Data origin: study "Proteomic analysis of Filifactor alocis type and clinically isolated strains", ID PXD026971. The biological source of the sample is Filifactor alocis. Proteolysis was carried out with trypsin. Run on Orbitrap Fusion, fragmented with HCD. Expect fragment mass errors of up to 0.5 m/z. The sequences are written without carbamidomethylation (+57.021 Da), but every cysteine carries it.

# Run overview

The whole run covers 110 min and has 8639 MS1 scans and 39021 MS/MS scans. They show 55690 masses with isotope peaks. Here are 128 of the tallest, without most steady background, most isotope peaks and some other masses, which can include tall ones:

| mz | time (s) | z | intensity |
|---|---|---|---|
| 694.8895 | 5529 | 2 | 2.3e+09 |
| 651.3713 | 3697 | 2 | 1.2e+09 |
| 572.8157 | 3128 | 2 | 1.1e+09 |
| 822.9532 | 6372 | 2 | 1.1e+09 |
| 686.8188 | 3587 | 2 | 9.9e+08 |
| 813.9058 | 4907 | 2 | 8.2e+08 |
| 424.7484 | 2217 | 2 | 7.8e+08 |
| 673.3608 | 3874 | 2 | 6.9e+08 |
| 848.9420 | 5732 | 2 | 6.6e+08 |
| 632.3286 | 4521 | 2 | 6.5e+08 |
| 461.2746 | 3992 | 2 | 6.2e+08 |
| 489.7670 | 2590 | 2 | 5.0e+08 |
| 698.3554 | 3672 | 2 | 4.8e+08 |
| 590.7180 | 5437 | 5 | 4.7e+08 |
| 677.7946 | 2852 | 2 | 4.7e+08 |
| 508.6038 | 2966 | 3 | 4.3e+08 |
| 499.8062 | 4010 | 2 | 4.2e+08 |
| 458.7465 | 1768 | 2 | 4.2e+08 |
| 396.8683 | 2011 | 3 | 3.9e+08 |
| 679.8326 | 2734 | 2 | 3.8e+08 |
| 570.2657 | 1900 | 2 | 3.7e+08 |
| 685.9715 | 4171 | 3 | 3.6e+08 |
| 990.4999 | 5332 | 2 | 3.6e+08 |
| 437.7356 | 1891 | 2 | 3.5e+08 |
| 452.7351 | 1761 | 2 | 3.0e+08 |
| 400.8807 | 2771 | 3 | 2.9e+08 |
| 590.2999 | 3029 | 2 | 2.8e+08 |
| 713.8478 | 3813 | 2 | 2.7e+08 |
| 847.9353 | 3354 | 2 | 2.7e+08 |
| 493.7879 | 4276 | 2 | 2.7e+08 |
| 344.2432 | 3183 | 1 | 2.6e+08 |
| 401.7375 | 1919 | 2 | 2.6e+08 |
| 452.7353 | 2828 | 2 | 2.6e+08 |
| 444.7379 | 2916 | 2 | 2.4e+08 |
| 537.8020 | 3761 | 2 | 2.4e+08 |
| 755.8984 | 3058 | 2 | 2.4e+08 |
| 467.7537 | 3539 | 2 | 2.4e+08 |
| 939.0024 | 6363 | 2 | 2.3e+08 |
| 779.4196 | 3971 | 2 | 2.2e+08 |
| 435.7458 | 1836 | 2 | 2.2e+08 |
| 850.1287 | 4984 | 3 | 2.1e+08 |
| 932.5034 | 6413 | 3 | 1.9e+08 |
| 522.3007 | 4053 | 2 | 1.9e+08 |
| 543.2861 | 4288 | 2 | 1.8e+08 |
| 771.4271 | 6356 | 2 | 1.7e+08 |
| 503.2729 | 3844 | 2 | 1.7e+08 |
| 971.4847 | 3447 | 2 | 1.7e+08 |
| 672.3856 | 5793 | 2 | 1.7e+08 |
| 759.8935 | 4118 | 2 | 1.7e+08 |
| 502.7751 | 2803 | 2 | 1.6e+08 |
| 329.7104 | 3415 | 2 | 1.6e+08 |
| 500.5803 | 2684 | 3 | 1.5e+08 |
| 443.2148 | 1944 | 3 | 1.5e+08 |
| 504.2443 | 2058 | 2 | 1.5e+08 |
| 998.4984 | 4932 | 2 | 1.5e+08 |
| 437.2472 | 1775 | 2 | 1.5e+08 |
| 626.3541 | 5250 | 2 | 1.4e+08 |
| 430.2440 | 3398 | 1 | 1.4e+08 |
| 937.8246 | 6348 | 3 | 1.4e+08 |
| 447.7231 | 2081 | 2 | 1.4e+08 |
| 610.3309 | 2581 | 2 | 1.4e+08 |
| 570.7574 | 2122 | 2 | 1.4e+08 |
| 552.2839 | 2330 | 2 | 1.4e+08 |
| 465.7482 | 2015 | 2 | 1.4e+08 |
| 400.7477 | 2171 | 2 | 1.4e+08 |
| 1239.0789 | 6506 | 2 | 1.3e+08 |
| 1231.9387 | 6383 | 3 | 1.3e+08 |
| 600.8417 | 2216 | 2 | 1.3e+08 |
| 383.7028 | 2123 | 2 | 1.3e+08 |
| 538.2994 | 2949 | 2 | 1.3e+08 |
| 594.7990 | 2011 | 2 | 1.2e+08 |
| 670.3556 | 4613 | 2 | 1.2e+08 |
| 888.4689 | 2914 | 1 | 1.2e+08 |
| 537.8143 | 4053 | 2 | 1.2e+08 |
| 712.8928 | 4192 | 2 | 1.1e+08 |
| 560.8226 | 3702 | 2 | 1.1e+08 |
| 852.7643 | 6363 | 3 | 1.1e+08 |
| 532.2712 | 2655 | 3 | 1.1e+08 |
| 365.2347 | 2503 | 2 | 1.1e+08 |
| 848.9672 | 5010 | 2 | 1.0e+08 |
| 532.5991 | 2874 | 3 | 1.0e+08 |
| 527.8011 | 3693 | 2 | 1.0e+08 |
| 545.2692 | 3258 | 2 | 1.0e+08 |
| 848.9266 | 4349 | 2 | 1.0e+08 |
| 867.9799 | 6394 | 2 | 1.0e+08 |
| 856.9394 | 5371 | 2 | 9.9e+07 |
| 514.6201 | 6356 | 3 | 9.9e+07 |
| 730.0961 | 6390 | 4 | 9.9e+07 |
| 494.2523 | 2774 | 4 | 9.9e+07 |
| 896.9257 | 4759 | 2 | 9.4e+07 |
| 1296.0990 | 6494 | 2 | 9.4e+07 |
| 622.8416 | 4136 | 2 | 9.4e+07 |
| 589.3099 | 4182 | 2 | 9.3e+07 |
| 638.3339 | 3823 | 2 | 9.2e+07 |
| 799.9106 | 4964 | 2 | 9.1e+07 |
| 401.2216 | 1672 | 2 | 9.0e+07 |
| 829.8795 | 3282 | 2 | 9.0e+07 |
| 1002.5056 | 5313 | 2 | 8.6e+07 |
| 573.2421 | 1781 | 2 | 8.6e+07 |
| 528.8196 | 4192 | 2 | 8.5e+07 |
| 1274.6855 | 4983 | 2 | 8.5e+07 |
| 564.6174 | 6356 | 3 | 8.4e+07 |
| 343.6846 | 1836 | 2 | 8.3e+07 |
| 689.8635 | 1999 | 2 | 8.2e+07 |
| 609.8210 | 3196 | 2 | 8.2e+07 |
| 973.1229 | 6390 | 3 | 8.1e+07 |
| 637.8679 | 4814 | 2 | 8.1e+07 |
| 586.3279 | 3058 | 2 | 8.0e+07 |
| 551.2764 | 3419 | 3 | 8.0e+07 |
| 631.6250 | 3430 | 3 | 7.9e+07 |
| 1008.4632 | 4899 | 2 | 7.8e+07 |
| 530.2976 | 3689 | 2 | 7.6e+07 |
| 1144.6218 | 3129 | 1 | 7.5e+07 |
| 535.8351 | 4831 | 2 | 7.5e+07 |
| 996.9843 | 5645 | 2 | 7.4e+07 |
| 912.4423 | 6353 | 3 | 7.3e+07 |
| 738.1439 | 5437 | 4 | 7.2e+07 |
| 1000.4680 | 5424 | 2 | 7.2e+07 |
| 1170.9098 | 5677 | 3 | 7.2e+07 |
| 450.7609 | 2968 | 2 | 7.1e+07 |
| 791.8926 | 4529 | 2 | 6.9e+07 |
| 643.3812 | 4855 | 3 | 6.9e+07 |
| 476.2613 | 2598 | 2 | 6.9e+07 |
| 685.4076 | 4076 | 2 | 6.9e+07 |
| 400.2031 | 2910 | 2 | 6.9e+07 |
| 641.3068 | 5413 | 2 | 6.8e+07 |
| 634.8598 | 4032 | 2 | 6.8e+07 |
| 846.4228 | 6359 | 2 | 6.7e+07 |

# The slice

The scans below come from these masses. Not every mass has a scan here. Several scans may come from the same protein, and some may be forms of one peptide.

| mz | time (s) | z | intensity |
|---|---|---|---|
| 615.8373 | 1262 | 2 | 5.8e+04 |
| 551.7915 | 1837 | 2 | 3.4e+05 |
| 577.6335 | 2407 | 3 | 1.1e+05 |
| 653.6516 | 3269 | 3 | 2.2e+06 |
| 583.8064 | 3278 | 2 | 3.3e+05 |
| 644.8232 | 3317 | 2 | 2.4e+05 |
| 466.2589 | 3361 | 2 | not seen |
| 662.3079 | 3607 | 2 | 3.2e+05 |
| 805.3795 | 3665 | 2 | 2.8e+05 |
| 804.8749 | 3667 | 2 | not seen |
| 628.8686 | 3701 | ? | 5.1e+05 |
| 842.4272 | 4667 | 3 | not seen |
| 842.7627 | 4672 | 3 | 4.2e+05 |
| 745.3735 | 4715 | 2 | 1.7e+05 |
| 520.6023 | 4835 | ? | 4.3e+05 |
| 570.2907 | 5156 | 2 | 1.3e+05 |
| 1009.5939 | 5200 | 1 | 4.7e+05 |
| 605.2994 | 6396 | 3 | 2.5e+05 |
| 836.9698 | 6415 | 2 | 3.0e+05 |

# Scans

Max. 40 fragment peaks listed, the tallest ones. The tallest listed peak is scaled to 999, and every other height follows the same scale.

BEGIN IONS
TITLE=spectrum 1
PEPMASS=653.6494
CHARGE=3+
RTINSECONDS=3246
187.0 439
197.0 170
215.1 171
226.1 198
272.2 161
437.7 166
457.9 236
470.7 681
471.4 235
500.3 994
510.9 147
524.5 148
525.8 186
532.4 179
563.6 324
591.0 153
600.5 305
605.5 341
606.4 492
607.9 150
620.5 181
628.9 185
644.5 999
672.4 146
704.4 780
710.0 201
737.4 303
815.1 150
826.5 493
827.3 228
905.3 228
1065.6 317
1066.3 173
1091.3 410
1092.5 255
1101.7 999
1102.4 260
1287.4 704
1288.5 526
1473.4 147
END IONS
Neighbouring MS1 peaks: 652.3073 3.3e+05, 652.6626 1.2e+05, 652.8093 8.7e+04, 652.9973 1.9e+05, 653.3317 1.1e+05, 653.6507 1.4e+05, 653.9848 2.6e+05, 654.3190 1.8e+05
Sequences that fit:
1) ITDGVGEPVSVEESHEFK (fairly high, 90%)
Source protein: Uncharacterized protein (HMPREF0389_01677, E8RK67)
Fragment assignments:
* 644.5 = y_11++
* 1287.4 = y_11
* 1288.5 = y_11 M+1
* 187.0 = a_2
* 1091.3 = y_9
* 737.4 = y_13++
* 1092.5 = y_9 M+1
* 905.3 = y_7
* 215.1 = b_2
* 197.0 = b_2-H2O
* 272.2 = b_6++
* 815.1 = y_15++
* 1473.4 = y_13
* 672.4 = b_7

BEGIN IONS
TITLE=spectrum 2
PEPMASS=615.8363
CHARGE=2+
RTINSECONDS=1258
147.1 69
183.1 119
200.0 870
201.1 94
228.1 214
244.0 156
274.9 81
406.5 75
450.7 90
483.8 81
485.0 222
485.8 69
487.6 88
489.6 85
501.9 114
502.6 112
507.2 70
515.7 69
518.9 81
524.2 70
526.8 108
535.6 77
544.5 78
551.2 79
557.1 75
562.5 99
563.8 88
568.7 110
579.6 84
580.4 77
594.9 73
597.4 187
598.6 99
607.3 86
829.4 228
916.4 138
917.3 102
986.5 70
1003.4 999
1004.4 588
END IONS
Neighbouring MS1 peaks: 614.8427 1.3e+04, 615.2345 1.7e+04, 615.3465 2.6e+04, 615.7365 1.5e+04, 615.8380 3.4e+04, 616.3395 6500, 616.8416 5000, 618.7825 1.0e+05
Sequences that fit:
1) NISSTNEPIKK (medium, 70%)
Source protein: Uncharacterized protein (HMPREF0389_01677, E8RK67), if the peptide is right
Fragment assignments:
* 1003.4 = y_9
* 200.0 = a_2
* 1004.4 = y_9 M+1
* 829.4 = y_7
* 228.1 = b_2
* 916.4 = y_8
* 917.3 = y_8 M+1
* 986.5 = y_9-NH3
* 147.1 = y_1

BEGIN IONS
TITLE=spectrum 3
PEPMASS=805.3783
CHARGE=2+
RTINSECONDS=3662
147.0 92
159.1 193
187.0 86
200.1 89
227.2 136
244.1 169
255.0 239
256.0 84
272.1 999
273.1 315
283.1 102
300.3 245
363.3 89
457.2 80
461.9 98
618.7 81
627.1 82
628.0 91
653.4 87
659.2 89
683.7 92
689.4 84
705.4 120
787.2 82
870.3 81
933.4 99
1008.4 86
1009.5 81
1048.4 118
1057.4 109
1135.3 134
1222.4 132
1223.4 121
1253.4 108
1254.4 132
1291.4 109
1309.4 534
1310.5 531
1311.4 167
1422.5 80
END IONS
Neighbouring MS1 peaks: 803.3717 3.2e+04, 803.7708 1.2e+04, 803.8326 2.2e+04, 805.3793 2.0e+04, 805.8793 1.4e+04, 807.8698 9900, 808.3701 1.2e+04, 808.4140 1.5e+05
Sequences that fit:
1) WISSSDVENEVSEK with an M+1 precursor (high, 99%)
Source protein: HEAT repeat protein (HMPREF0389_01338, D6GTA0)
Fragment assignments:
* 272.1 = a_2
* 1309.4 = y_12
* 1310.5 = y_12 M+1
* 300.3 = b_2
* 1135.3 = y_10
* 1222.4 = y_11
* 1223.4 = y_11 M+1
* 705.4 = y_6
* 1048.4 = y_9
* 1291.4 = y_12-H2O
* 933.4 = y_8
* 147.0 = y_1
* 659.2 = b_6-NH3
* 1422.5 = y_13

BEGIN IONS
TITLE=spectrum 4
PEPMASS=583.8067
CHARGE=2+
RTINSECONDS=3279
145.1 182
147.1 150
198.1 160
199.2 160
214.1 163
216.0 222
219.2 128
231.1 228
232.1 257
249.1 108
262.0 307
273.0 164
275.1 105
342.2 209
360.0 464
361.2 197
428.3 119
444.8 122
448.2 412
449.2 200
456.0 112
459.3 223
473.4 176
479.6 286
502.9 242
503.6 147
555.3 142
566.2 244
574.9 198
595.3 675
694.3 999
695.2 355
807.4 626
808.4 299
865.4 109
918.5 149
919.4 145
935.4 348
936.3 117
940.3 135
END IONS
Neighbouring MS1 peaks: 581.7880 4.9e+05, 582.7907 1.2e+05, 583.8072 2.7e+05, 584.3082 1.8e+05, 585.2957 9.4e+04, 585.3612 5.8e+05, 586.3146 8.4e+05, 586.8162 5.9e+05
Sequences that fit:
1) SGSQIVFSVDK (high, 99%)
Source protein: N-acetylmuramoyl-L-alanine amidase (HMPREF0389_00695, D6GPS2)
Fragment assignments:
* 694.3 = y_6
* 595.3 = y_5
* 807.4 = y_7
* 360.0 = b_4
* 448.2 = y_4
* 695.2 = y_6 M+1
* 935.4 = y_8
* 262.0 = y_2
* 808.4 = y_7 M+1
* 232.1 = b_3
* 342.2 = b_4-H2O
* 574.9 = p-H2O++
* 145.1 = b_2
* 473.4 = b_5
* 214.1 = b_3-H2O
* 147.1 = y_1
* 918.5 = y_8-NH3
* 555.3 = b_6-NH3
* 936.3 = y_8 M+1
* 456.0 = b_5-NH3

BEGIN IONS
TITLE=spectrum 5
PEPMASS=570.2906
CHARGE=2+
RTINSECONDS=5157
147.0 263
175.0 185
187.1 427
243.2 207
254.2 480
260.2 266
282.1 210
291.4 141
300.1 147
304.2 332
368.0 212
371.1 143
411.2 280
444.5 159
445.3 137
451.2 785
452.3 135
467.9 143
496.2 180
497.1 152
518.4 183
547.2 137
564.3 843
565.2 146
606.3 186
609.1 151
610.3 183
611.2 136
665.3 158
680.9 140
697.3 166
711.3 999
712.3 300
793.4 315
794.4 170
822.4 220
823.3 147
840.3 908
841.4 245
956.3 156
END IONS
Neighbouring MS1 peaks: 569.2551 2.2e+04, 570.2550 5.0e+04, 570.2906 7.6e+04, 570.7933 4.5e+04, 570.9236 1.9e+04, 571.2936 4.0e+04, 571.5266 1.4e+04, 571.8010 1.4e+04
Sequences that fit:
1) EGIEFLFER (high, 99%)
Source protein: HEAT repeat protein (HMPREF0389_01338, D6GTA0)
Fragment assignments:
* 711.3 = y_5
* 840.3 = y_6
* 564.3 = y_4
* 451.2 = y_3
* 187.1 = b_2
* 304.2 = y_2
* 712.3 = y_5 M+1
* 411.2 = b_4-H2O
* 841.4 = y_6 M+1
* 822.4 = y_6-H2O
* 282.1 = b_3-H2O
* 175.0 = y_1
* 823.3 = y_6-H2O M+1
* 300.1 = b_3
* 565.2 = y_4 M+1
* 547.2 = y_4-NH3
* 452.3 = y_3 M+1

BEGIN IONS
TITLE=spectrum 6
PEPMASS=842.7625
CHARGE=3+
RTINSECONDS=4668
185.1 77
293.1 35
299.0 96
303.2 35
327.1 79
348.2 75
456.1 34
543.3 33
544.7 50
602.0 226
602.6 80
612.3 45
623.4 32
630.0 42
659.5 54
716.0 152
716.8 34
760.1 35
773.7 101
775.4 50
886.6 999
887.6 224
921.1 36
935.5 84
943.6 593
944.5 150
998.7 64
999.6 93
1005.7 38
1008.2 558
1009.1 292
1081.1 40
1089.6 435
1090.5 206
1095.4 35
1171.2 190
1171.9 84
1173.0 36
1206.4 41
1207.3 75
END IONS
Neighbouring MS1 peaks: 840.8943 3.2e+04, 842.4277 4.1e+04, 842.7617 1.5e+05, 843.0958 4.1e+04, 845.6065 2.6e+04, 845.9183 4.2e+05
Sequences that fit:
1) LAYYENPEDLDLGYRPTIVQR with an M+1 precursor (high, 99%)
Source protein: Uncharacterized protein (HMPREF0389_01677, E8RK67)
Fragment assignments:
* 886.6 = y_15++
* 943.6 = y_16++
* 1008.2 = y_17++
* 1089.6 = y_9
* 602.0 = y_10++
* 1090.5 = y_9 M+1
* 1171.2 = y_19++
* 716.0 = y_12++
* 773.7 = y_13++
* 185.1 = b_2
* 348.2 = b_3
* 659.5 = y_11++
* 612.3 = a_5
* 303.2 = y_2
* 1095.4 = b_9

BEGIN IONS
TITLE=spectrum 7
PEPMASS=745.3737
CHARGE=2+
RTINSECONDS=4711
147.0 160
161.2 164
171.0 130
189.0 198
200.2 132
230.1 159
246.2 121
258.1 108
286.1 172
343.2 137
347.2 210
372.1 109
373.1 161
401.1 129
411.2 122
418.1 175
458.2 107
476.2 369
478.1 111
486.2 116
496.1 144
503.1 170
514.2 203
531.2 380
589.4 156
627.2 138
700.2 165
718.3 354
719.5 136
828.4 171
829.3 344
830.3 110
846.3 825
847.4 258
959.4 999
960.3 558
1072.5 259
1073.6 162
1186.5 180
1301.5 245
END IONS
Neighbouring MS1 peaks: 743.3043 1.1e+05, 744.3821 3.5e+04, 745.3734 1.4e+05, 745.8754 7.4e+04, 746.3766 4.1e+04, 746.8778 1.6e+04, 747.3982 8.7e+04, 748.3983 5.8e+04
Sequences that fit:
1) STDNLLQELEAEK (high, 99%)
Source protein: HEAT repeat protein (HMPREF0389_01338, D6GTA0)
Fragment assignments:
* 959.4 = y_8
* 846.3 = y_7
* 960.3 = y_8 M+1
* 531.2 = b_5
* 476.2 = y_4
* 718.3 = y_6
* 829.3 = y_7-NH3
* 1072.5 = y_9
* 847.4 = y_7 M+1
* 1301.5 = y_11
* 347.2 = y_3
* 514.2 = b_5-NH3
* 189.0 = b_2
* 1186.5 = y_10
* 418.1 = b_4
* 286.1 = b_3-H2O
* 828.4 = y_7-H2O
* 503.1 = a_5
* 700.2 = y_6-H2O
* 1073.6 = y_9 M+1
* 147.0 = y_1
* 589.4 = y_5
* 627.2 = b_6-NH3
* 719.5 = y_6 M+1
* 171.0 = b_2-H2O
* 401.1 = b_4-NH3
* 830.3 = y_7-NH3 M+1
* 258.1 = y_2-H2O
* 458.2 = y_4-H2O

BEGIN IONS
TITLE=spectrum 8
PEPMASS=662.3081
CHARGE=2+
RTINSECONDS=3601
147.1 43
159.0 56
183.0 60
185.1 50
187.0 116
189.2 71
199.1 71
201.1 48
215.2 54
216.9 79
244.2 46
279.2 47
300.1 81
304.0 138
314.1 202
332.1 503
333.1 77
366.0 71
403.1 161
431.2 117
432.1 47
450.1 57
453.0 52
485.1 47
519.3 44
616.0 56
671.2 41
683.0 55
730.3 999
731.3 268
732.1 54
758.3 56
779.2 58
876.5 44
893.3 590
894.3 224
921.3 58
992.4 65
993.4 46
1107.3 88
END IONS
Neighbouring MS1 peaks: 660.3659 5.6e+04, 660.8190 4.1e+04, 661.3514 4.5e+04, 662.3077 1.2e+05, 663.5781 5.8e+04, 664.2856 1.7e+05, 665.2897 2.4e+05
Sequences that fit:
1) DTDVYPTLDER (high, 99%)
Source protein: N-acetylmuramoyl-L-alanine amidase (HMPREF0389_00695, D6GPS2)
Fragment assignments:
* 730.3 = y_6
* 893.3 = y_7
* 332.1 = b_3
* 731.3 = y_6 M+1
* 894.3 = y_7 M+1
* 314.1 = b_3-H2O
* 403.1 = a_4
* 304.0 = y_2 or a_3
* 431.2 = b_4
* 1107.3 = y_9
* 216.9 = b_2
* 199.1 = b_2-H2O
* 189.2 = a_2
* 432.1 = b_4 M+1

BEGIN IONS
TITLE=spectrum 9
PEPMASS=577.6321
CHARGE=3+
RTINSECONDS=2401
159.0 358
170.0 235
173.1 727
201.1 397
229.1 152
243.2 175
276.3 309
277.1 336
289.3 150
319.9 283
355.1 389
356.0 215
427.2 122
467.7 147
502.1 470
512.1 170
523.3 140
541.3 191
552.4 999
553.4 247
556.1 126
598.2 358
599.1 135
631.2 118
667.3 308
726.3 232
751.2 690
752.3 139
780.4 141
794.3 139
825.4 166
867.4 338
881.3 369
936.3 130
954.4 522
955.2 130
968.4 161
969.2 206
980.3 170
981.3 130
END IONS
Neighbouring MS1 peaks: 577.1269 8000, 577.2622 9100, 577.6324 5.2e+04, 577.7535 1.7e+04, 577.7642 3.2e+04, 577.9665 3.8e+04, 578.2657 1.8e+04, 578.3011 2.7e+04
Sequences that fit:
1) NSHTTPIISIDPGHGGK (high, 99%)
Source protein: N-acetylmuramoyl-L-alanine amidase (HMPREF0389_00695, D6GPS2)
Fragment assignments:
* 552.4 = y_6
* 751.2 = b_7
* 867.4 = y_9
* 667.3 = y_7
* 319.9 = b_6++
* 553.4 = y_6 M+1
* 170.0 = b_3++
* 541.3 = b_5
* 243.2 = y_3-H2O
* 980.3 = y_10
* 467.7 = b_9-NH3++ or b_9-H2O++
* 780.4 = y_8
* 752.3 = b_7 M+1
* 981.3 = y_10 M+1

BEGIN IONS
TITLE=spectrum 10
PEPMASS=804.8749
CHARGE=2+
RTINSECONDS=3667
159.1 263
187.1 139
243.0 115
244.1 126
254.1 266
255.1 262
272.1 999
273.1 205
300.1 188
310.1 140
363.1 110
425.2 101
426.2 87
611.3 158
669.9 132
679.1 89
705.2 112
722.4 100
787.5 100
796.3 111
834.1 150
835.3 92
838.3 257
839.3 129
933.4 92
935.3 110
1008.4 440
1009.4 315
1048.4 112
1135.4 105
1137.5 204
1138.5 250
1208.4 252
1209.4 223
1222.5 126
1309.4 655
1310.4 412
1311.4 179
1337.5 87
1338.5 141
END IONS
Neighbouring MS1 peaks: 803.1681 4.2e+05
Sequences that fit:
1) WISSSDVENEVSEK (high, 99%)
Source protein: HEAT repeat protein (HMPREF0389_01338, D6GTA0)
Fragment assignments:
* 272.1 = a_2
* 1309.4 = y_12
* 1310.4 = y_12 M+1
* 300.1 = b_2
* 834.1 = y_7
* 1222.5 = y_11
* 705.2 = y_6
* 1048.4 = y_9
* 363.1 = y_3
* 1135.4 = y_10
* 933.4 = y_8
* 835.3 = y_7 M+1

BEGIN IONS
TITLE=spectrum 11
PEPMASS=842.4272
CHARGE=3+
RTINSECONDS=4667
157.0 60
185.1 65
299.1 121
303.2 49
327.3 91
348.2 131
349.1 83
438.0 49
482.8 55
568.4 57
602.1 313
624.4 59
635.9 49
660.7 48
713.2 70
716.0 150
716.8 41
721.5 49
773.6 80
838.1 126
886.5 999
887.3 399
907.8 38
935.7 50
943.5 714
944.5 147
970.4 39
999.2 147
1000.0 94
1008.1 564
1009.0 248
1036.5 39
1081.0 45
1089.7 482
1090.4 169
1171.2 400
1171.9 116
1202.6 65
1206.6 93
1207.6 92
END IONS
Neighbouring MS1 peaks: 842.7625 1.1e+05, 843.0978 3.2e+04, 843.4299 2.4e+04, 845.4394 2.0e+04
Sequences that fit:
1) LAYYENPEDLDLGYRPTIVQR (high, 99%)
Source protein: Uncharacterized protein (HMPREF0389_01677, E8RK67)
Fragment assignments:
* 886.5 = y_15++
* 943.5 = y_16++
* 1008.1 = y_17++
* 1089.7 = y_18++ or y_9
* 1171.2 = y_19++
* 602.1 = y_10++
* 716.0 = y_12++
* 999.2 = y_17-H2O++
* 348.2 = b_3
* 838.1 = y_14++
* 1206.6 = y_20++
* 773.6 = y_13++
* 185.1 = b_2
* 1202.6 = y_10
* 303.2 = y_2

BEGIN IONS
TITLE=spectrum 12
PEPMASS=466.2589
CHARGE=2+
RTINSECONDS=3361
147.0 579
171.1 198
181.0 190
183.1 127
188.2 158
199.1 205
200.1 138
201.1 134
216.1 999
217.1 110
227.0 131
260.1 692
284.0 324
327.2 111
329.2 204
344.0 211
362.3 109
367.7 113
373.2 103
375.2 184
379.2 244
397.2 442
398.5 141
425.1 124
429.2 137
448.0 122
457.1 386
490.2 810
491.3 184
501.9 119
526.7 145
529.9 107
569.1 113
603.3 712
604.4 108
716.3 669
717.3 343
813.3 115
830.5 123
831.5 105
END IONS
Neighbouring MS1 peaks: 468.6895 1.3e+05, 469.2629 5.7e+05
Sequences that fit:
1) TNLIDDIK (high, 99%)
Source protein: N-acetylmuramoyl-L-alanine amidase (HMPREF0389_00695, D6GPS2)
Fragment assignments:
* 216.1 = b_2
* 490.2 = y_4
* 603.3 = y_5
* 260.1 = y_2
* 716.3 = y_6
* 147.0 = y_1
* 457.1 = p-H2O++
* 717.3 = y_6 M+1
* 199.1 = b_2-NH3
* 329.2 = b_3
* 375.2 = y_3
* 491.3 = y_4 M+1
* 425.1 = b_4-NH3
* 830.5 = y_7
* 604.4 = y_5 M+1

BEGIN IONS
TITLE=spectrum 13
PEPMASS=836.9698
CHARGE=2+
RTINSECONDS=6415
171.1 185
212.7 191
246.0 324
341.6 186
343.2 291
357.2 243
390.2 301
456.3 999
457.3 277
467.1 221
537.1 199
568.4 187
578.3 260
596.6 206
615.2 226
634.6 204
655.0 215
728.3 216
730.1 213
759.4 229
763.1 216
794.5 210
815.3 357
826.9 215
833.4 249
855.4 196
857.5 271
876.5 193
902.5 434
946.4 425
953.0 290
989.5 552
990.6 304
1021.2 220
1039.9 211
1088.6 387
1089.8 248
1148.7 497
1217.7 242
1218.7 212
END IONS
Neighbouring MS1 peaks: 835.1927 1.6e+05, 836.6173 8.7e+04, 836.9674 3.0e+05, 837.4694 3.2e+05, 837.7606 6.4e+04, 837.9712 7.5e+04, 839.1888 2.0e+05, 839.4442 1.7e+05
Sequences that fit:
1) DLNLEVSSFLVPALR (high, 99%)
Source protein: N-acetylmuramoyl-L-alanine amidase (HMPREF0389_00695, D6GPS2)
Fragment assignments:
* 456.3 = y_4
* 989.5 = y_9
* 902.5 = y_8
* 1088.6 = y_10
* 990.6 = y_9 M+1
* 343.2 = b_3
* 457.3 = y_4 M+1
* 1089.8 = y_10 M+1
* 1217.7 = y_11 or b_11
* 568.4 = b_5-NH3

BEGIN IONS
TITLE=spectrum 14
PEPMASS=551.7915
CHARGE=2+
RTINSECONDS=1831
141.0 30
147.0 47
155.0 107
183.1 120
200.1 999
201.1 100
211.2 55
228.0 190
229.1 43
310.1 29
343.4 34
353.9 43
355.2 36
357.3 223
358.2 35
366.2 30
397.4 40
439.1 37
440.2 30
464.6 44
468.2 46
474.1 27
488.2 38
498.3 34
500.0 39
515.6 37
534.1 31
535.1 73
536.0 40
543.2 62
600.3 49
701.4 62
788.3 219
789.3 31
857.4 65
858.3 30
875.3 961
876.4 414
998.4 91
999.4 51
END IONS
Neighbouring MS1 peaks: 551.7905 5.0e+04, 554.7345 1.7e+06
Sequences that fit:
1) NISSTNEPIK (high, 99%)
Source protein: Uncharacterized protein (HMPREF0389_01677, E8RK67)
Fragment assignments:
* 200.1 = a_2
* 875.3 = y_8
* 876.4 = y_8 M+1
* 357.3 = y_3
* 788.3 = y_7
* 228.0 = b_2
* 857.4 = y_8-H2O
* 701.4 = y_6
* 211.2 = b_2-NH3
* 600.3 = y_5
* 147.0 = y_1
* 468.2 = y_4-H2O
* 358.2 = y_3 M+1
* 789.3 = y_7 M+1

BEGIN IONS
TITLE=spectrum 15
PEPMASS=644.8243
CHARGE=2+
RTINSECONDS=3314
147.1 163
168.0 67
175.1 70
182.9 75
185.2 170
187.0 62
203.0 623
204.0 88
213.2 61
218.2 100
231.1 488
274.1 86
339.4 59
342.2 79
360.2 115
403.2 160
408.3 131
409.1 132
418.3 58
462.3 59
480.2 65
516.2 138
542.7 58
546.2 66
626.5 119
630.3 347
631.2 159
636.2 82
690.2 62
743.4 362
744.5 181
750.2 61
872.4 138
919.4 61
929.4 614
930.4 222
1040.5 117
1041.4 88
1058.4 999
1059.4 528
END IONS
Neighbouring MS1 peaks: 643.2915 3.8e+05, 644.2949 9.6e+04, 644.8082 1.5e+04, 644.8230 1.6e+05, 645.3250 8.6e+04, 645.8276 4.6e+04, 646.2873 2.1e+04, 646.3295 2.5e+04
Sequences that fit:
1) TEEGELNLEVR (high, 99%)
Source protein: Uncharacterized protein (HMPREF0389_01677, E8RK67)
Fragment assignments:
* 1058.4 = y_9
* 203.0 = a_2
* 929.4 = y_8
* 1059.4 = y_9 M+1
* 231.1 = b_2
* 743.4 = y_6
* 630.3 = y_5
* 930.4 = y_8 M+1
* 744.5 = y_6 M+1
* 403.2 = y_3
* 631.2 = y_5 M+1
* 872.4 = y_7
* 516.2 = y_4
* 1040.5 = y_9-H2O
* 360.2 = b_3
* 274.1 = y_2
* 342.2 = b_3-H2O
* 175.1 = y_1
* 546.2 = b_5
* 213.2 = b_2-H2O

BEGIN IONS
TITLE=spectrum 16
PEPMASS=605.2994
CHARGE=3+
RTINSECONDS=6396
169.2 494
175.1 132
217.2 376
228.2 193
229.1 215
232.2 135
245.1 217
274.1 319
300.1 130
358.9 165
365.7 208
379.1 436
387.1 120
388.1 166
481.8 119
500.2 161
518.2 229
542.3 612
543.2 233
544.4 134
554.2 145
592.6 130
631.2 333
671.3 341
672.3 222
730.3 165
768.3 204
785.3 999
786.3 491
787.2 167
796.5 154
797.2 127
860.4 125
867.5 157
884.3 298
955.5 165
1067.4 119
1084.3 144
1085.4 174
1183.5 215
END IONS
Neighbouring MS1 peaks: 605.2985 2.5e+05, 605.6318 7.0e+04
Sequences that fit:
1) LMSDAIVEAVNEYFGR (high, 99%)
Source protein: N-acetylmuramoyl-L-alanine amidase (HMPREF0389_00695, D6GPS2)
Fragment assignments:
* 785.3 = y_6
* 542.3 = y_4
* 786.3 = y_6 M+1
* 379.1 = y_3
* 217.2 = a_2
* 671.3 = y_5
* 631.2 = b_6
* 884.3 = y_7
* 543.2 = y_4 M+1
* 518.2 = b_5
* 245.1 = b_2
* 1183.5 = y_10
* 365.7 = b_7++
* 768.3 = y_6-NH3
* 730.3 = b_7
* 955.5 = y_8
* 500.2 = b_5-H2O
* 1084.3 = y_9
* 232.2 = y_2
* 175.1 = y_1
* 592.6 = y_10++

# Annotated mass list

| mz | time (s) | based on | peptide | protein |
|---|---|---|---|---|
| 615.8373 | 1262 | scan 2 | NISSTNEPIKK (uncertain) | Uncharacterized protein (E8RK67), if the peptide is right |
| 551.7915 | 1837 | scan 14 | NISSTNEPIK | Uncharacterized protein (E8RK67) |
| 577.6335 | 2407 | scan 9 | NSHTTPIISIDPGHGGK | N-acetylmuramoyl-L-alanine amidase (D6GPS2) |
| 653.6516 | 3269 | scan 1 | ITDGVGEPVSVEESHEFK | Uncharacterized protein (E8RK67) |
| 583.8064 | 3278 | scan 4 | SGSQIVFSVDK | N-acetylmuramoyl-L-alanine amidase (D6GPS2) |
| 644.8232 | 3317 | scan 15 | TEEGELNLEVR | Uncharacterized protein (E8RK67) |
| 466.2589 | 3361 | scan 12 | TNLIDDIK | N-acetylmuramoyl-L-alanine amidase (D6GPS2) |
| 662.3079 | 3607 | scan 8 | DTDVYPTLDER | N-acetylmuramoyl-L-alanine amidase (D6GPS2) |
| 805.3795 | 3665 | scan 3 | WISSSDVENEVSEK with an M+1 precursor | HEAT repeat protein (D6GTA0) |
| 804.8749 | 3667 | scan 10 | WISSSDVENEVSEK | HEAT repeat protein (D6GTA0) |
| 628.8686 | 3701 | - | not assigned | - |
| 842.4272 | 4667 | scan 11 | LAYYENPEDLDLGYRPTIVQR | Uncharacterized protein (E8RK67) |
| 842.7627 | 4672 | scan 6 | LAYYENPEDLDLGYRPTIVQR with an M+1 precursor | Uncharacterized protein (E8RK67) |
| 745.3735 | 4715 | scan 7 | STDNLLQELEAEK | HEAT repeat protein (D6GTA0) |
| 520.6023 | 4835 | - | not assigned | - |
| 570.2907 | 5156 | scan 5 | EGIEFLFER | HEAT repeat protein (D6GTA0) |
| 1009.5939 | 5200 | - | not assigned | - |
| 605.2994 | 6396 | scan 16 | LMSDAIVEAVNEYFGR | N-acetylmuramoyl-L-alanine amidase (D6GPS2) |
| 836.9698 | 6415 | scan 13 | DLNLEVSSFLVPALR | N-acetylmuramoyl-L-alanine amidase (D6GPS2) |

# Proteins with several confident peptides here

- Scans 1, 6, 11, 14 and 15: 4 peptides of Uncharacterized protein (HMPREF0389_01677, E8RK67). These scans cover residues 113-130, 146-177 and 271-280 of its 281 residues. Scan 2 may belong here too.
- Scans 3, 5, 7 and 10: 3 peptides of HEAT repeat protein (HMPREF0389_01338, D6GTA0). These scans cover residues 4-16, 86-94 and 235-248 of its 267 residues.
- Scans 4, 8, 9, 12, 13 and 16: 6 peptides of N-acetylmuramoyl-L-alanine amidase (HMPREF0389_00695, D6GPS2). These scans cover residues 212-219, 293-303, 364-380, 393-407, 418-428 and 529-544 of its 544 residues.